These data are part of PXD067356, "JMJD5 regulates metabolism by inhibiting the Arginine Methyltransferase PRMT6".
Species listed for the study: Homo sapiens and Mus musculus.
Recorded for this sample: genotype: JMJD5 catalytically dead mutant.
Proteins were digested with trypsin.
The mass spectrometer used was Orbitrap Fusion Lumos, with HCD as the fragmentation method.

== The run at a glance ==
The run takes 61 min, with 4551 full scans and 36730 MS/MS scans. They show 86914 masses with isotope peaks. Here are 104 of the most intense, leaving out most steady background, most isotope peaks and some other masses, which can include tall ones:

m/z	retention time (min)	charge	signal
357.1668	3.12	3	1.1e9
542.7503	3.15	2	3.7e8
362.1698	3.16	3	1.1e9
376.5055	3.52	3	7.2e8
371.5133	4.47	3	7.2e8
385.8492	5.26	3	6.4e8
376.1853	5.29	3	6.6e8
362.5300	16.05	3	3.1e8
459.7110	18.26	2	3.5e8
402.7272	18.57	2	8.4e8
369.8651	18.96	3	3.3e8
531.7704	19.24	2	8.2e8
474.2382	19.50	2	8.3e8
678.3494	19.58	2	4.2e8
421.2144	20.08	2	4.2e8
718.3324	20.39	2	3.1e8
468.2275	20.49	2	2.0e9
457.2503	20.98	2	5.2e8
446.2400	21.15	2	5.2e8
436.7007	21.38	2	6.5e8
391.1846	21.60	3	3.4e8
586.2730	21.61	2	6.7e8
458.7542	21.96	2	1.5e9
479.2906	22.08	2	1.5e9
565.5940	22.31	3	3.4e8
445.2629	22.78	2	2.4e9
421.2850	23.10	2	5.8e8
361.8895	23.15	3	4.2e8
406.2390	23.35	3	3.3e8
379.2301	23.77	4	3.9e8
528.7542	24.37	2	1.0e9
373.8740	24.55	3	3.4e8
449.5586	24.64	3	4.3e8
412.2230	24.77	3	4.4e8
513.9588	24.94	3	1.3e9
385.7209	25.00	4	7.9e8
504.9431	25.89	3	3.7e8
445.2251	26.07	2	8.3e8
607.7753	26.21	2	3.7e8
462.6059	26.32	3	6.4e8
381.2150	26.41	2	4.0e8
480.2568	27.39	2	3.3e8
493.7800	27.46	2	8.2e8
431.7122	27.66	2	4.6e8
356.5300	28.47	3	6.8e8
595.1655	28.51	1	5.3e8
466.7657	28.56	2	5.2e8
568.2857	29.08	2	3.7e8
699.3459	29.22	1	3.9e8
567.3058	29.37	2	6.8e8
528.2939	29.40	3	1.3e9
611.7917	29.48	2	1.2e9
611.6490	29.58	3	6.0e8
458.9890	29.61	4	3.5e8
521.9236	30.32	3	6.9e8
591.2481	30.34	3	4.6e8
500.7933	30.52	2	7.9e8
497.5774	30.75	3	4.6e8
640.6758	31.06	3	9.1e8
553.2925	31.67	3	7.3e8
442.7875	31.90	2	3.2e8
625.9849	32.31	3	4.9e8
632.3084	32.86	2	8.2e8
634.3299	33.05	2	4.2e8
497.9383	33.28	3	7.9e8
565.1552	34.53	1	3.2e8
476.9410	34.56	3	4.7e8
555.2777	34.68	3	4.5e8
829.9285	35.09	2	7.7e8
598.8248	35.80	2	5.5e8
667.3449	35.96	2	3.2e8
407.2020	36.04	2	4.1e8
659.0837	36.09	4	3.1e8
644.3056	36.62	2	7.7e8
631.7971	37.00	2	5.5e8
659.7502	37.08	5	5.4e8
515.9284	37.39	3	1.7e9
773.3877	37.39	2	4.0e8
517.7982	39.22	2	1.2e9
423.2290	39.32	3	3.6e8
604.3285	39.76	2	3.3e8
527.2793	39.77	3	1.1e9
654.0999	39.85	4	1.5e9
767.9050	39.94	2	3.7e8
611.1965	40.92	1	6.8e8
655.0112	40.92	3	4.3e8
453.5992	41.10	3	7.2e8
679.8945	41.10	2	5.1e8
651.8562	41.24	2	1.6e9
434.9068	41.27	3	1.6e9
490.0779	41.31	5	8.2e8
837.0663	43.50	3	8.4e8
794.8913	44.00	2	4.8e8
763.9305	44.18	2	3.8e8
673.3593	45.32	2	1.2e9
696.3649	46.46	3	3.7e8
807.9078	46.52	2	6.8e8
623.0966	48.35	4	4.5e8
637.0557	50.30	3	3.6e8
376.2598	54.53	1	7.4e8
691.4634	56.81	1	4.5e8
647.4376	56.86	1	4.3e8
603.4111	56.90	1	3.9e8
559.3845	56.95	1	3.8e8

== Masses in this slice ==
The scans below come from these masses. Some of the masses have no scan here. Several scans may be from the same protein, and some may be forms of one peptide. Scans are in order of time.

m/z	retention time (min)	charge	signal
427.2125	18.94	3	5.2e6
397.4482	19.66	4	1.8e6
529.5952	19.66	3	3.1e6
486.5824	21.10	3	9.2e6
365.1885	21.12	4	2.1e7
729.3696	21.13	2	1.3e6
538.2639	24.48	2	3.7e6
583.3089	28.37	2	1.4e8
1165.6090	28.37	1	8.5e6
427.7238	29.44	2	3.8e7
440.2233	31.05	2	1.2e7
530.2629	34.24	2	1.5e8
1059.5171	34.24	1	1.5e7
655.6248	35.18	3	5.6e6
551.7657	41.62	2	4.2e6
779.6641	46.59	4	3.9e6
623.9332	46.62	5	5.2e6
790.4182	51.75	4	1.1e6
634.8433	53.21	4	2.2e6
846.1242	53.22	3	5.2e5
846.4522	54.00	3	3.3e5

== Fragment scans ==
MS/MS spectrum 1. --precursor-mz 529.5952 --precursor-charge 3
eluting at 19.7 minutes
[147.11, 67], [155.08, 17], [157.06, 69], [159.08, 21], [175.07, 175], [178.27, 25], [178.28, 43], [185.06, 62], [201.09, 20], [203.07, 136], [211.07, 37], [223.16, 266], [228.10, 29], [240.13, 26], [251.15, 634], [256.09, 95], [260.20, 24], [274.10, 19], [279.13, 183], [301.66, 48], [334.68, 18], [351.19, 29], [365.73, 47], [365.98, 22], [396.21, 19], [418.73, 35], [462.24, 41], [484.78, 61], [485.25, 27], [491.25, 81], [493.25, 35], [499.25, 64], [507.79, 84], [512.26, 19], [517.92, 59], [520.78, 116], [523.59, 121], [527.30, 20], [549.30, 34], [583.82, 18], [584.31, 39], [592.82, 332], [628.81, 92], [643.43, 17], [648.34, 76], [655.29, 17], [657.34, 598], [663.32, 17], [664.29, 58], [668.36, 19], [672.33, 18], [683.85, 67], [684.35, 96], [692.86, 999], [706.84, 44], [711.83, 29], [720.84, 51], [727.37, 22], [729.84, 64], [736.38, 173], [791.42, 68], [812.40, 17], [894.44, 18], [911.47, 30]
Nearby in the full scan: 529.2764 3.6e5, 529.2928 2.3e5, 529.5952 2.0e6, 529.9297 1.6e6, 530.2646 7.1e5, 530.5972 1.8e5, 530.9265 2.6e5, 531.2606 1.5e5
Assignments: y(1) 147.11, y(2) 260.20, y(8)(2+) 484.78, y(9)(2+) 549.30, y(10)(2+) 592.82, y(11)(2+) 657.34, y(12)(2+) 692.86, y(12)(3+) 462.24, y(13)(2+) 736.38, y(13)(3+) 491.25, b(2) 203.07, b(3) 274.10, b(12)(2+) 664.29, b(13)(2+) 720.84, y(10)-H2O(2+) 583.82, y(10)-NH3(2+) 584.31, y(11)-H2O(2+) 648.34, y(12)-H2O(2+) 683.85, y(12)-NH3(2+) 684.35, y(13)-H2O(2+) 727.37, b(2)-H2O 185.06, b(3)-H2O 256.09, b(12)-H2O(2+) 655.29, b(13)-H2O(2+) 711.83, a(2) 175.07, precursor-H2O(3+) 523.59, internal SA 159.08, internal AE 201.09, internal HI-CO 223.16, internal HI 251.15
Call: N[Deamidated]SAESEGMRRAHIK
Estimated probability: 0.99
Other contenders: none in contention

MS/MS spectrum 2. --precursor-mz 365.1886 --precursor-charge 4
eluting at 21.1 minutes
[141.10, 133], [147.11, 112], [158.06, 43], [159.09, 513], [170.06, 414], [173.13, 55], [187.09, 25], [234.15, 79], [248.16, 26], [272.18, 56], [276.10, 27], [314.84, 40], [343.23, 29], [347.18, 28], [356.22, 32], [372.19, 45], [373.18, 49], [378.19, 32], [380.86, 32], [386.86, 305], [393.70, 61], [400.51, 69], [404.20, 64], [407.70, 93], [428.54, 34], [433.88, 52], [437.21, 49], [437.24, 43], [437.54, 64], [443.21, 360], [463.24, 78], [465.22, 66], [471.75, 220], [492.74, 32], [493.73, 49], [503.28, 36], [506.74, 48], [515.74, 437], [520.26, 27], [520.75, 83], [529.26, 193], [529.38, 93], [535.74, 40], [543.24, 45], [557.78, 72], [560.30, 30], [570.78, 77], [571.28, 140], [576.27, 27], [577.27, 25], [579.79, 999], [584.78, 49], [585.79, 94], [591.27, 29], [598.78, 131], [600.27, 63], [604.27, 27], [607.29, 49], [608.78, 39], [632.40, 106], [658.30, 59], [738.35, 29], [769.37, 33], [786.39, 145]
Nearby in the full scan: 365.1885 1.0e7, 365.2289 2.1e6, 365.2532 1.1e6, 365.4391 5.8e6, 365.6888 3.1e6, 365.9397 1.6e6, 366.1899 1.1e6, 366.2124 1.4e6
Assignments: y(1) 147.11, y(3) 404.20, y(4) 560.30, y(6) 786.39, y(6)(2+) 393.70, y(7)(2+) 471.75, y(7)(3+) 314.84, y(8)(2+) 529.26, y(9)(2+) 579.79, y(9)(3+) 386.86, y(6)-NH3 769.37, y(7)-NH3(2+) 463.24, y(8)-H2O(2+) 520.26, y(8)-NH3(2+) 520.75, y(9)-H2O(2+) 570.78, y(9)-NH3(2+) 571.28, a(2) 272.18, internal TDR 373.18, Imm-W 159.09
Call: IWTDRPERPC[Carbamidomethyl]K
Estimated probability: 0.99
Other contenders: none in contention

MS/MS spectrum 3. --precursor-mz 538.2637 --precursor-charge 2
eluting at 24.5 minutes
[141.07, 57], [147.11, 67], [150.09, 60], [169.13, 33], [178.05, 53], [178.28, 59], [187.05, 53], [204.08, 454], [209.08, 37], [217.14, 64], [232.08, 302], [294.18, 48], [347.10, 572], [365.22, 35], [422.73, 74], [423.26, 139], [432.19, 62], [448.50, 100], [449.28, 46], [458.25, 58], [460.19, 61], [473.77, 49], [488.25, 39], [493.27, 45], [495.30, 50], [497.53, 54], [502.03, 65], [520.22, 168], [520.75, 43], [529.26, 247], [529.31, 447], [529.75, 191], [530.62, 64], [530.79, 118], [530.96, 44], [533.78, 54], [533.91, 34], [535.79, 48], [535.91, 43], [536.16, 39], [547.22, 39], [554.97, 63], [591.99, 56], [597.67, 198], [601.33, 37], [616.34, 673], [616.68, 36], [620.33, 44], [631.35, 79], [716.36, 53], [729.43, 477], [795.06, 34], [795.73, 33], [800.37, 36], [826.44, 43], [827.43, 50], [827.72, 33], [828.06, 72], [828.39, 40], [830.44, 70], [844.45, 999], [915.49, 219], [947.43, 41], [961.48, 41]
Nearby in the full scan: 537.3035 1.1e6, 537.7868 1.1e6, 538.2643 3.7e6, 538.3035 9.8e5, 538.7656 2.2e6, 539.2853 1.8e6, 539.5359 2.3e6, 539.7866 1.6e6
Assignments: y(1) 147.11, y(4) 529.31, y(5) 616.34, y(6) 729.43, y(6)(2+) 365.22, y(7) 844.45, y(7)(2+) 422.73, y(8) 915.49, y(8)(2+) 458.25, b(2) 232.08, b(3) 347.10, b(4) 460.19, b(5) 547.22, b(7) 800.37, y(7)-H2O 826.44, y(7)-NH3 827.43, a(2) 204.08, a(4) 432.19, precursor-H2O(2+) 529.26, precursor-NH3(2+) 529.75
Call: C[Carbamidomethyl]ADLSPREK
Estimated probability: 0.99
Other contenders: none in contention

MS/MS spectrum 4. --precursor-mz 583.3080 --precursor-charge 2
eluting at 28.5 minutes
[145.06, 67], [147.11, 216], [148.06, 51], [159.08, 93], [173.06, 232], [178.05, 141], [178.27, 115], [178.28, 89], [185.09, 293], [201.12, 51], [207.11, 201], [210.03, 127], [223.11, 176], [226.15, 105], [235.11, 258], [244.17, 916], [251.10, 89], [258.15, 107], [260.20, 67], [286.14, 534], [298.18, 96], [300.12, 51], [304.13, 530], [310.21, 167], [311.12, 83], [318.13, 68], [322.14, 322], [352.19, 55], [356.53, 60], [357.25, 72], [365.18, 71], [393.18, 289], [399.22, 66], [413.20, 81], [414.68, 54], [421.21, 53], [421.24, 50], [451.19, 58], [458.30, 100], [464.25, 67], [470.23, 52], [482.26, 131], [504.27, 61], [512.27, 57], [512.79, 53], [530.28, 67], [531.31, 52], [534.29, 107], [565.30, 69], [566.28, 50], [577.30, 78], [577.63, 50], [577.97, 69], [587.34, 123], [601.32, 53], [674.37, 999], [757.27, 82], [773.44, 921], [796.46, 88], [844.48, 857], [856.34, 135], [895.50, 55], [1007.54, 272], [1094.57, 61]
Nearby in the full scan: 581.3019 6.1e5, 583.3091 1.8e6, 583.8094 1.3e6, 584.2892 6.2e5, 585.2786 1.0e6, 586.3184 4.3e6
Assignments: y(1) 147.11, y(2) 244.17, y(3) 357.25, y(4) 458.30, y(5) 587.34, y(6) 674.37, y(7) 773.44, y(8) 844.48, y(9) 1007.54, y(9)(2+) 504.27, y(10) 1094.57, b(2) 159.08, b(3) 322.14, b(4) 393.18, y(2)-H2O 226.15, b(3)-H2O 304.13, a(4) 365.18, internal YA-CO 207.11, internal SY-CO 223.11, internal YA 235.11, internal SY 251.10, internal AVS 258.15, internal SET-H2O 300.12, internal SET 318.13, internal SYAV 421.21
Call: ASYAVSETIPK
Estimated probability: 0.99
Other contenders: none in contention

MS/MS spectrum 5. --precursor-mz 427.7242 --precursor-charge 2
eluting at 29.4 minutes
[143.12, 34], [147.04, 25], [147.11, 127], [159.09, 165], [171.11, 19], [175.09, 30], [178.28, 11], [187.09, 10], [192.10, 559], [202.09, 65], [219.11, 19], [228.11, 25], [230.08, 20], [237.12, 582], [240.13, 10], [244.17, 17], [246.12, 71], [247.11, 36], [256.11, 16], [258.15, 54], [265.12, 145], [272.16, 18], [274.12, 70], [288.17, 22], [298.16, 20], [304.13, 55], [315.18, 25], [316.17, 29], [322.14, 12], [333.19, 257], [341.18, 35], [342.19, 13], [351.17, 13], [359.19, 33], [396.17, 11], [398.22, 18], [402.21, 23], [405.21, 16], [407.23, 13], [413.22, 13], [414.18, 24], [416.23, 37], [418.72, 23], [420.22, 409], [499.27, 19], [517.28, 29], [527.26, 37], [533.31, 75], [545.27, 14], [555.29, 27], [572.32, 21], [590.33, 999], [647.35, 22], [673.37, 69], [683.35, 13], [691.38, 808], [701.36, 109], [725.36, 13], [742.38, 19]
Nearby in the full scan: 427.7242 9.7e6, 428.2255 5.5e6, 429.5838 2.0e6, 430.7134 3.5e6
Assignments: y(1) 147.11, y(2) 333.19, y(3) 420.22, y(4) 533.31, y(5) 590.33, y(6) 691.38, b(2) 265.12, b(3) 322.14, y(2)-H2O 315.18, y(2)-NH3 316.17, y(3)-H2O 402.21, y(5)-H2O 572.32, y(6)-H2O 673.37, b(2)-H2O 247.11, b(3)-H2O 304.13, a(2) 237.12, precursor-H2O(2+) 418.72, internal GI-CO 143.12, internal GI 171.11, internal GIS-H2O 240.13, internal SW-CO 246.12, internal SW-H2O 256.11, internal GIS 258.15, internal TGI 272.16, internal SW 274.12, internal TGIS 359.19, Imm-W 159.09
Call: YTGISWK
Estimated probability: 0.99
Other contenders: none in contention

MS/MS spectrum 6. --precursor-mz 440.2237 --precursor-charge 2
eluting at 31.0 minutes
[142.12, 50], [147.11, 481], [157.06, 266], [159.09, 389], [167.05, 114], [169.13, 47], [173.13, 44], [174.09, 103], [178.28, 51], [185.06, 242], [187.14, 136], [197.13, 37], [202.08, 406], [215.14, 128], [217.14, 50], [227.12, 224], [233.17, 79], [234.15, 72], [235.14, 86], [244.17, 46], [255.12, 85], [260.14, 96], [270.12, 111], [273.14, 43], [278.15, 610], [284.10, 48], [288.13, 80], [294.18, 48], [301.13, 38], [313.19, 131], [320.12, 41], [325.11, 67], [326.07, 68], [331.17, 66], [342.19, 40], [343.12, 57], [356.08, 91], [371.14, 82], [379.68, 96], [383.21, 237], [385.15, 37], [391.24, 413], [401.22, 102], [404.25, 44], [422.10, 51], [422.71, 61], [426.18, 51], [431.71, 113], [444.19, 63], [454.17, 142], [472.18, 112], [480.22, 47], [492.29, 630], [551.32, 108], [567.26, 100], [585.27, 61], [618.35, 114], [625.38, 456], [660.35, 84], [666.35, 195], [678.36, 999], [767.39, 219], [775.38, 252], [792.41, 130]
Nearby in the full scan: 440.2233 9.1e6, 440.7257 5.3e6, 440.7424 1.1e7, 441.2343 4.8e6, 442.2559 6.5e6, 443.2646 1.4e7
Assignments: y(1) 147.11, y(2) 278.15, y(3) 391.24, y(4) 492.29, y(5) 678.36, y(6) 792.41, b(2) 202.08, y(2)-H2O 260.14, y(5)-H2O 660.35, y(5)-NH3(2+) 331.17, y(6)-NH3 775.38, b(2)-NH3 185.06, b(3)-NH3 371.14, b(4)-NH3 472.18, b(5)-NH3 585.27, a(2) 174.09, precursor-NH3(2+) 431.71, internal TL-CO 187.14, internal TL-H2O 197.13, internal TL 215.14, internal WT-H2O 270.12, internal NW-CO 273.14, internal WT 288.13, internal NW 301.13, internal WTL-H2O 383.21, internal WTL 401.22, Imm-W 159.09
Call: SNWTLMK
Estimated probability: 0.99
Other contenders: none in contention

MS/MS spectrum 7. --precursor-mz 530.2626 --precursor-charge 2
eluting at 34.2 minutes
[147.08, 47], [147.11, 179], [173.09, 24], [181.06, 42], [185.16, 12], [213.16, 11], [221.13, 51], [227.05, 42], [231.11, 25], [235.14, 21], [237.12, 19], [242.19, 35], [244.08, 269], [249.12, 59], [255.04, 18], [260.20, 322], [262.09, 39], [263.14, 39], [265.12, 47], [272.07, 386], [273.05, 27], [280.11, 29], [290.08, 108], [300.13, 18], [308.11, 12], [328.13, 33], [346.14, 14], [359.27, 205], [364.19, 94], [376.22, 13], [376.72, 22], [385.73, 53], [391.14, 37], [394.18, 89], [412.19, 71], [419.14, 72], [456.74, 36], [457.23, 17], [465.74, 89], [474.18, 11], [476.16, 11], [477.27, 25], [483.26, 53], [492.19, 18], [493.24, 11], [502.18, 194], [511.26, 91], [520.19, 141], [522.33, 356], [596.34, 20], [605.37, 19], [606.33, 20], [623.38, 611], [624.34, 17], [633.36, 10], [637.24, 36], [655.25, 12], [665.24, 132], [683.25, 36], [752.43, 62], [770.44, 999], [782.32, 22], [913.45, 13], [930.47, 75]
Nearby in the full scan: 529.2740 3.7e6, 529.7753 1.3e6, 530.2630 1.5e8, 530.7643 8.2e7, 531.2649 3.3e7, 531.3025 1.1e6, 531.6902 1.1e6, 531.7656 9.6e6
Assignments: y(1) 147.11, y(2) 260.20, y(3) 359.27, y(4) 522.33, y(5) 623.38, y(6) 770.44, y(6)(2+) 385.73, y(7) 930.47, y(7)(2+) 465.74, b(2) 290.08, y(2)-H2O 242.19, y(5)-H2O 605.37, y(6)-H2O 752.43, y(6)-H2O(2+) 376.72, y(7)-NH3 913.45, y(7)-H2O(2+) 456.74, y(7)-NH3(2+) 457.23, b(2)-H2O 272.07, b(3)-H2O 419.14, b(4)-H2O 520.19, b(5)-H2O 683.25, b(6)-H2O 782.32, a(2) 262.09, internal VL-CO 185.16, internal VL 213.16, internal FT-CO 221.13, internal FT-H2O 231.11, internal YV-CO 235.14, internal TY-CO 237.12, internal FT 249.12, internal YV 263.14, internal TY 265.12, internal C[Carbamidomethyl]F-CO 280.11, internal C[Carbamidomethyl]F 308.11, internal TYV 364.19, internal YVL 376.22, internal FTY-H2O 394.18, internal FTY 412.19, internal TYVL 477.27, internal FTYV 511.26
Call: EC[Carbamidomethyl]FTYVLK
Estimated probability: 0.99
Other contenders: none in contention

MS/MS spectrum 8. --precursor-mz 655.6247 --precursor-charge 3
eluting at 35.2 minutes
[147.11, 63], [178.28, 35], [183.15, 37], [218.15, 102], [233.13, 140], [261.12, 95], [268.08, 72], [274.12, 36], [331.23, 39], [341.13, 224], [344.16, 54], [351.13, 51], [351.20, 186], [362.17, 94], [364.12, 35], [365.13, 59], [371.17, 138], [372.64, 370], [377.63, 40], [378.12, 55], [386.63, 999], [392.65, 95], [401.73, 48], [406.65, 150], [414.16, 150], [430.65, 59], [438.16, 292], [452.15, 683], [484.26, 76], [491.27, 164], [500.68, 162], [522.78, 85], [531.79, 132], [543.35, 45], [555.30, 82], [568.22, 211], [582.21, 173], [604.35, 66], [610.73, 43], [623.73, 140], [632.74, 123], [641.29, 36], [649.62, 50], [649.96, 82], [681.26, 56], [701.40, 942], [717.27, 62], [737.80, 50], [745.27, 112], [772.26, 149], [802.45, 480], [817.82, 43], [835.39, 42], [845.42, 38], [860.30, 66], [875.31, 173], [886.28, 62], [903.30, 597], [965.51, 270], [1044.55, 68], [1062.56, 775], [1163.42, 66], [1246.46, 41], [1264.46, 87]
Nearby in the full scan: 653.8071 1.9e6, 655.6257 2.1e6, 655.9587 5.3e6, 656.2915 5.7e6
Assignments: y(1) 147.11, y(2) 218.15, y(3) 331.23, y(4) 491.27, y(5) 604.35, y(6) 701.40, y(6)(2+) 351.20, y(7) 802.45, y(7)(2+) 401.73, y(8) 965.51, y(9) 1062.56, y(9)(2+) 531.79, y(13)(2+) 835.39, b(5) 772.26, b(5)(2+) 386.63, b(6) 903.30, b(6)(2+) 452.15, b(7)(2+) 500.68, b(8) 1163.42, b(8)(2+) 582.21, b(9) 1264.46, b(9)(2+) 632.74, b(10)(2+) 681.26, b(11)(2+) 737.80, b(12)(2+) 817.82, y(9)-H2O 1044.55, y(9)-H2O(2+) 522.78, b(5)-H2O(2+) 377.63, b(5)-NH3(2+) 378.12, b(6)-NH3 886.28, b(9)-H2O 1246.46, b(9)-H2O(2+) 623.73, a(6) 875.31, precursor-H2O(3+) 649.62, precursor-NH3(3+) 649.96, internal PY-CO 233.13, internal PY 261.12, internal IC[Carbamidomethyl] 274.12, internal PYT-H2O 344.16, internal PYT 362.17, internal PIC[Carbamidomethyl] 371.17, internal PIC[Carbamidomethyl]I 484.26, internal PIC[Carbamidomethyl]IA 555.30
Call: [Carbamyl]-DHRC[Carbamidomethyl]C[Carbamidomethyl]MPYTPIC[Carbamidomethyl]IAK
Estimated probability: 0.65
Other contenders: something else (0.35)

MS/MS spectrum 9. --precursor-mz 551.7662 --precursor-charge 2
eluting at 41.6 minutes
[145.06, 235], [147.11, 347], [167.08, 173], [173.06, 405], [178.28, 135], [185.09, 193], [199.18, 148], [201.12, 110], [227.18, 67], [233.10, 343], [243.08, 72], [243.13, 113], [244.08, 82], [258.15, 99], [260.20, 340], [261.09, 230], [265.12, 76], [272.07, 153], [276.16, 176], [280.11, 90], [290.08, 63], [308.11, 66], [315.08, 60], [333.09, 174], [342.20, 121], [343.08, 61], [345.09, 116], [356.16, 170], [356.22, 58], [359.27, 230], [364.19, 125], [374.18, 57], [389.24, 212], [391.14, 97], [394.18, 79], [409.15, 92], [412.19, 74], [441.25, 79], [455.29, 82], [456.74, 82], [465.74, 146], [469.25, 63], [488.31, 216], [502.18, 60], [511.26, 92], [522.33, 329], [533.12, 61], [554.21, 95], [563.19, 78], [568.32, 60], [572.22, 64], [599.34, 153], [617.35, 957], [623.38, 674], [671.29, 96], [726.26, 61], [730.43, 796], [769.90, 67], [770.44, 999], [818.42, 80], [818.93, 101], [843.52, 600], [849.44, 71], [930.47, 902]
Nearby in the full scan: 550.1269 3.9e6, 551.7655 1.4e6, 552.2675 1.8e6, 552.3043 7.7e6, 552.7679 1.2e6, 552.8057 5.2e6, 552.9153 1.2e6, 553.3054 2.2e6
Relative to scan 7, the neutral mass is about 43.01 Da heavier. Shared peaks include scan 7's y(1), y(2), y(3), y(4), y(5), y(6), y(7) and y(7)(2+). Shifted by that mass: scan 7's b(2) to 333.09.
Assignments: y(1) 147.11, y(2) 260.20, y(3) 359.27, y(4) 522.33, y(5) 623.38, y(6) 770.44, y(7) 930.47, y(7)(2+) 465.74, b(1) 173.06, b(2) 333.09, y(7)-H2O(2+) 456.74, b(2)-H2O 315.08, b(4)-H2O 563.19, b(5)-H2O 726.26, a(1) 145.06, internal TY 265.12, internal C[Carbamidomethyl]F-CO 280.11, internal C[Carbamidomethyl]F 308.11, internal TYV 364.19, internal C[Carbamidomethyl]FT-H2O 391.14, internal FTY-H2O 394.18, internal C[Carbamidomethyl]FT 409.15, internal FTY 412.19, internal FTYV 511.26, internal C[Carbamidomethyl]FTY 572.22
Call: [Carbamyl]-EC[Carbamidomethyl]FTYVLK
Estimated probability: 0.90
Other contenders: none in contention

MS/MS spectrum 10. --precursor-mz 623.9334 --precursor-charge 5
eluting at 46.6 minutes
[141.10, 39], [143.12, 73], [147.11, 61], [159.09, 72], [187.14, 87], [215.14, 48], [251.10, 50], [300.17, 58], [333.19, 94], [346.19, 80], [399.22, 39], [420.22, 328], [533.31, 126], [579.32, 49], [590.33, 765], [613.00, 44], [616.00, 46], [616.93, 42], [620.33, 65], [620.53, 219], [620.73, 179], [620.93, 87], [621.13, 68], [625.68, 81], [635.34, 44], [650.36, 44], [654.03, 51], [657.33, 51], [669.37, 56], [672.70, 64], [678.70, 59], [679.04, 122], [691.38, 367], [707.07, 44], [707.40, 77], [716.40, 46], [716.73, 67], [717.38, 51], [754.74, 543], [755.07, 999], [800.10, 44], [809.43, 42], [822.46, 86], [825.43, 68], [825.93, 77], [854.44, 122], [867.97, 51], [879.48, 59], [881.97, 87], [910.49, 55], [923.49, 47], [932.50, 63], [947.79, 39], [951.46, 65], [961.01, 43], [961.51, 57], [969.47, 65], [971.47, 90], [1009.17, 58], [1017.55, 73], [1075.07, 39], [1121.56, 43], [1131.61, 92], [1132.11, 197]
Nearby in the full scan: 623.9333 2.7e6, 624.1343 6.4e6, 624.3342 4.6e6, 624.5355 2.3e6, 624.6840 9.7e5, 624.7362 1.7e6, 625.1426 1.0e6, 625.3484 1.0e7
Compared with scan 5, this peptide measures about 2261.20 Da heavier. The peaks in common include scan 5's y(1), y(2), y(3), y(4), y(5) and y(6).
Assignments: y(1) 147.11, y(2) 333.19, y(3) 420.22, y(4) 533.31, y(5) 590.33, y(6) 691.38, y(6)(2+) 346.19, y(7) 854.44, y(8) 969.47, b(2) 300.17, b(13)(2+) 825.43, b(14)(2+) 881.97, b(15)(2+) 932.50, b(17)(2+) 1017.55, b(17)(3+) 678.70, b(18)(3+) 716.40, b(19)(2+) 1131.61, b(19)(3+) 754.74, y(8)-H2O 951.46, y(10)-H2O 1121.56, b(15)-H2O(2+) 923.49, precursor-H2O(5+) 620.33, precursor-NH3(5+) 620.53, internal LT-CO 187.14, internal LT 215.14, internal LGLD 399.22, Imm-W 159.09, precursor-NH3(5+) 13C 620.73, precursor-NH3(5+) 13C2 620.93, precursor-NH3(5+) 13C3 621.13, b(17)(3+) 13C 679.04, b(18)(3+) 13C 716.73, b(19)(3+) 13C 755.07, b(13)(2+) 13C 825.93, b(19)(2+) 13C 1132.11
Call: IWTDRPERPC[Carbamidomethyl]KPLLTLGLDYTGISWK
Estimated probability: 0.99
Other contenders: none in contention

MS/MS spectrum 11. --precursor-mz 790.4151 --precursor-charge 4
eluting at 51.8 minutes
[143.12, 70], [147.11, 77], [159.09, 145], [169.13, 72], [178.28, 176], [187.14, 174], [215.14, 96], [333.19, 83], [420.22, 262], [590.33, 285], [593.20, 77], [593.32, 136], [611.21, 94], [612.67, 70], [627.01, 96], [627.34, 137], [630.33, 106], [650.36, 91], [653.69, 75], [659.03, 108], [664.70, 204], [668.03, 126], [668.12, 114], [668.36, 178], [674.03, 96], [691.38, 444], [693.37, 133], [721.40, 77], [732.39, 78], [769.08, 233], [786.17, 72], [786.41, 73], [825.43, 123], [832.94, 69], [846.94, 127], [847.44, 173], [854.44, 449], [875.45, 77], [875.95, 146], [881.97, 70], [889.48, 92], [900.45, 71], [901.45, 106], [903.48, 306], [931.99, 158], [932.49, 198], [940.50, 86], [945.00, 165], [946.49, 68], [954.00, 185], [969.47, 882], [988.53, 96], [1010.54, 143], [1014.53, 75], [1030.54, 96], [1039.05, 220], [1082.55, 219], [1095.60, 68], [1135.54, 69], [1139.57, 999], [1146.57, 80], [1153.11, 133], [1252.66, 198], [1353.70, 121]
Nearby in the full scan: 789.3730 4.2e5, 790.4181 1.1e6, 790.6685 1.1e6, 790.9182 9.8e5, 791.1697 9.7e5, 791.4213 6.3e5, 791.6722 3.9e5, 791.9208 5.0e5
Assignments: none
Call: no reliable match

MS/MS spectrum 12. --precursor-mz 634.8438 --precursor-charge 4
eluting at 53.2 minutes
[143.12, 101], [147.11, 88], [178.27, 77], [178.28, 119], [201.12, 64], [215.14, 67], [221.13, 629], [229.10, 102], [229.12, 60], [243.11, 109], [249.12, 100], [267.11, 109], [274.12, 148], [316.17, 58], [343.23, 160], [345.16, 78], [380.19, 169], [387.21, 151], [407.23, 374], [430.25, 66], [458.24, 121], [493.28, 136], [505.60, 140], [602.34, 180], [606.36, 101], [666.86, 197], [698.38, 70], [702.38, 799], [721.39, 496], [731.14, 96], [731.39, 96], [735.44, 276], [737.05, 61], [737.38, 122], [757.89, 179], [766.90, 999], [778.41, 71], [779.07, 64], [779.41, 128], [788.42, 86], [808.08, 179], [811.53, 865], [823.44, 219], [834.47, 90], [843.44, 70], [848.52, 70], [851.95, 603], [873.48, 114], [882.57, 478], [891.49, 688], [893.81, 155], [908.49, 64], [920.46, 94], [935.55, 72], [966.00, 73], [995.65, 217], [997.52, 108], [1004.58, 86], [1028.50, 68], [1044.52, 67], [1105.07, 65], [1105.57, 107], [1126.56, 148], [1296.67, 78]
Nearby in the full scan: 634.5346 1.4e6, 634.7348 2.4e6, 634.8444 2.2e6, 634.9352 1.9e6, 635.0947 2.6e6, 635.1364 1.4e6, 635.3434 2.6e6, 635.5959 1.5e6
Assignments: y(1) 147.11, y(3) 407.23, y(9)(2+) 602.34, y(10)(2+) 666.86, y(11)(2+) 702.38, y(12)(2+) 766.90, y(13)(2+) 823.44, y(14)(2+) 851.95, y(15)(2+) 908.49, y(16)(2+) 966.00, b(2) 267.11, b(3) 380.19, b(4) 493.28, b(5) 606.36, b(6) 721.39, b(7) 834.47, b(8) 891.49, b(9) 1004.58, y(12)-H2O(2+) 757.89, y(14)-NH3(2+) 843.44, b(8)-H2O 873.48, internal LD-CO 201.12, internal LD 229.12
Call: EHLLLDLGLEAEYRIQVHPYK
Estimated probability: 0.98
Other contenders: none in contention
Another precursor seems to contribute: AAMLAPLLEVIK (2+), giving b(3) 274.12, b(4) 387.21, b(5) 458.24, y(7) 811.53, y(8) 882.57, y(9) 995.65

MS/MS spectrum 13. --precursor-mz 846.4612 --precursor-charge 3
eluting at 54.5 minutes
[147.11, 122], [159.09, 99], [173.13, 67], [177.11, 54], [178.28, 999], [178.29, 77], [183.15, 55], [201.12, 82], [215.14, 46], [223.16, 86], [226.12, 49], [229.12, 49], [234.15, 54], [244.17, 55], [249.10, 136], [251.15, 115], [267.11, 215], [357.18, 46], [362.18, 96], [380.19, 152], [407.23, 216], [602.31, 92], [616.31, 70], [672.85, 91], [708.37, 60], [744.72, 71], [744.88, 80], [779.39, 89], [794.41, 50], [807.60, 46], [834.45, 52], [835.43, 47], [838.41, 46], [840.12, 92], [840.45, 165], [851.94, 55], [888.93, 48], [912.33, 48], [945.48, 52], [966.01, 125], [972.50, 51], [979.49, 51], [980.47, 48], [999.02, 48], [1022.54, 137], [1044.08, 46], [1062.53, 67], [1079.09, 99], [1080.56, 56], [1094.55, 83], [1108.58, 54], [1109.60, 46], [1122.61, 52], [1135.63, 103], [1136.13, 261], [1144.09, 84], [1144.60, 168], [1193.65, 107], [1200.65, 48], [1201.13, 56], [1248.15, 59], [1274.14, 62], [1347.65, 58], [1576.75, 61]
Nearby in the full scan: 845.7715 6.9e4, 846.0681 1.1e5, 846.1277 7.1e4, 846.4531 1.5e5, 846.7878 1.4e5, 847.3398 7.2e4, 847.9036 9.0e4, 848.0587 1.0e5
Assignments: y(1) 147.11, y(3) 407.23, y(14)(2+) 851.94, y(16)(2+) 966.01, y(17)(2+) 1022.54, y(18)(2+) 1079.09, y(19)(2+) 1135.63, b(2) 267.11, b(3) 380.19, b(2)-H2O 249.10, b(3)-H2O 362.18, precursor-H2O(3+) 840.12, precursor-NH3(3+) 840.45, y(19)(2+) 13C 1136.13
Call: EHLLLDLGLEAEYRIQVHPYK at M+1
Estimated probability: 0.90
Other contenders: none in contention

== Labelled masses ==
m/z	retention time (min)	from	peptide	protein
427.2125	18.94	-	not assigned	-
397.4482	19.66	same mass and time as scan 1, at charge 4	N[Deamidated]SAESEGMRRAHIK	XPNPEP1
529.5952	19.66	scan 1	N[Deamidated]SAESEGMRRAHIK	XPNPEP1
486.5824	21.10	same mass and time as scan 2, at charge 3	IWTDRPERPC[Carbamidomethyl]K	XPNPEP1
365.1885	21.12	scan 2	IWTDRPERPC[Carbamidomethyl]K	XPNPEP1
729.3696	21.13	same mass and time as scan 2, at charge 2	IWTDRPERPC[Carbamidomethyl]K	XPNPEP1
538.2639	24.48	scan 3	C[Carbamidomethyl]ADLSPREK	XPNPEP1
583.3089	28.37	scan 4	ASYAVSETIPK	XPNPEP1
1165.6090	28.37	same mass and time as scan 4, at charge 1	ASYAVSETIPK	XPNPEP1
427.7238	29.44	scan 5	YTGISWK	XPNPEP1
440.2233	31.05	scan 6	SNWTLMK	XPNPEP1
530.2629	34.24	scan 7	EC[Carbamidomethyl]FTYVLK	XPNPEP1
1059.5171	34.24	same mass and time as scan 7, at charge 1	EC[Carbamidomethyl]FTYVLK	XPNPEP1
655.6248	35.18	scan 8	[Carbamyl]-DHRC[Carbamidomethyl]C[Carbamidomethyl]MPYTPIC[Carbamidomethyl]IAK (uncertain)	XPNPEP1, if the peptide is right
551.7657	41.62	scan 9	[Carbamyl]-EC[Carbamidomethyl]FTYVLK	XPNPEP1
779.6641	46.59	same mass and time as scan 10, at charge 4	IWTDRPERPC[Carbamidomethyl]KPLLTLGLDYTGISWK	XPNPEP1
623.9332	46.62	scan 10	IWTDRPERPC[Carbamidomethyl]KPLLTLGLDYTGISWK	XPNPEP1
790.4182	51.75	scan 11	not assigned	-
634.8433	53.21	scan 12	EHLLLDLGLEAEYRIQVHPYK	XPNPEP1
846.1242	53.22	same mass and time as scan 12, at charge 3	EHLLLDLGLEAEYRIQVHPYK	XPNPEP1
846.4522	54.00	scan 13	EHLLLDLGLEAEYRIQVHPYK at M+1	XPNPEP1

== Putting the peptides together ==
- Scans 1, 2, 3, 4, 5, 6, 7, 9, 10, 12 and 13: 9 peptides of Xaa-Pro aminopeptidase 1 (XPNPEP1, Q9NQW7). These scans cover residues 88-94, 154-179, 249-269, 279-287, 294-304, 323-336 and 442-449 of its 623 residues. Scan 8 may belong here too.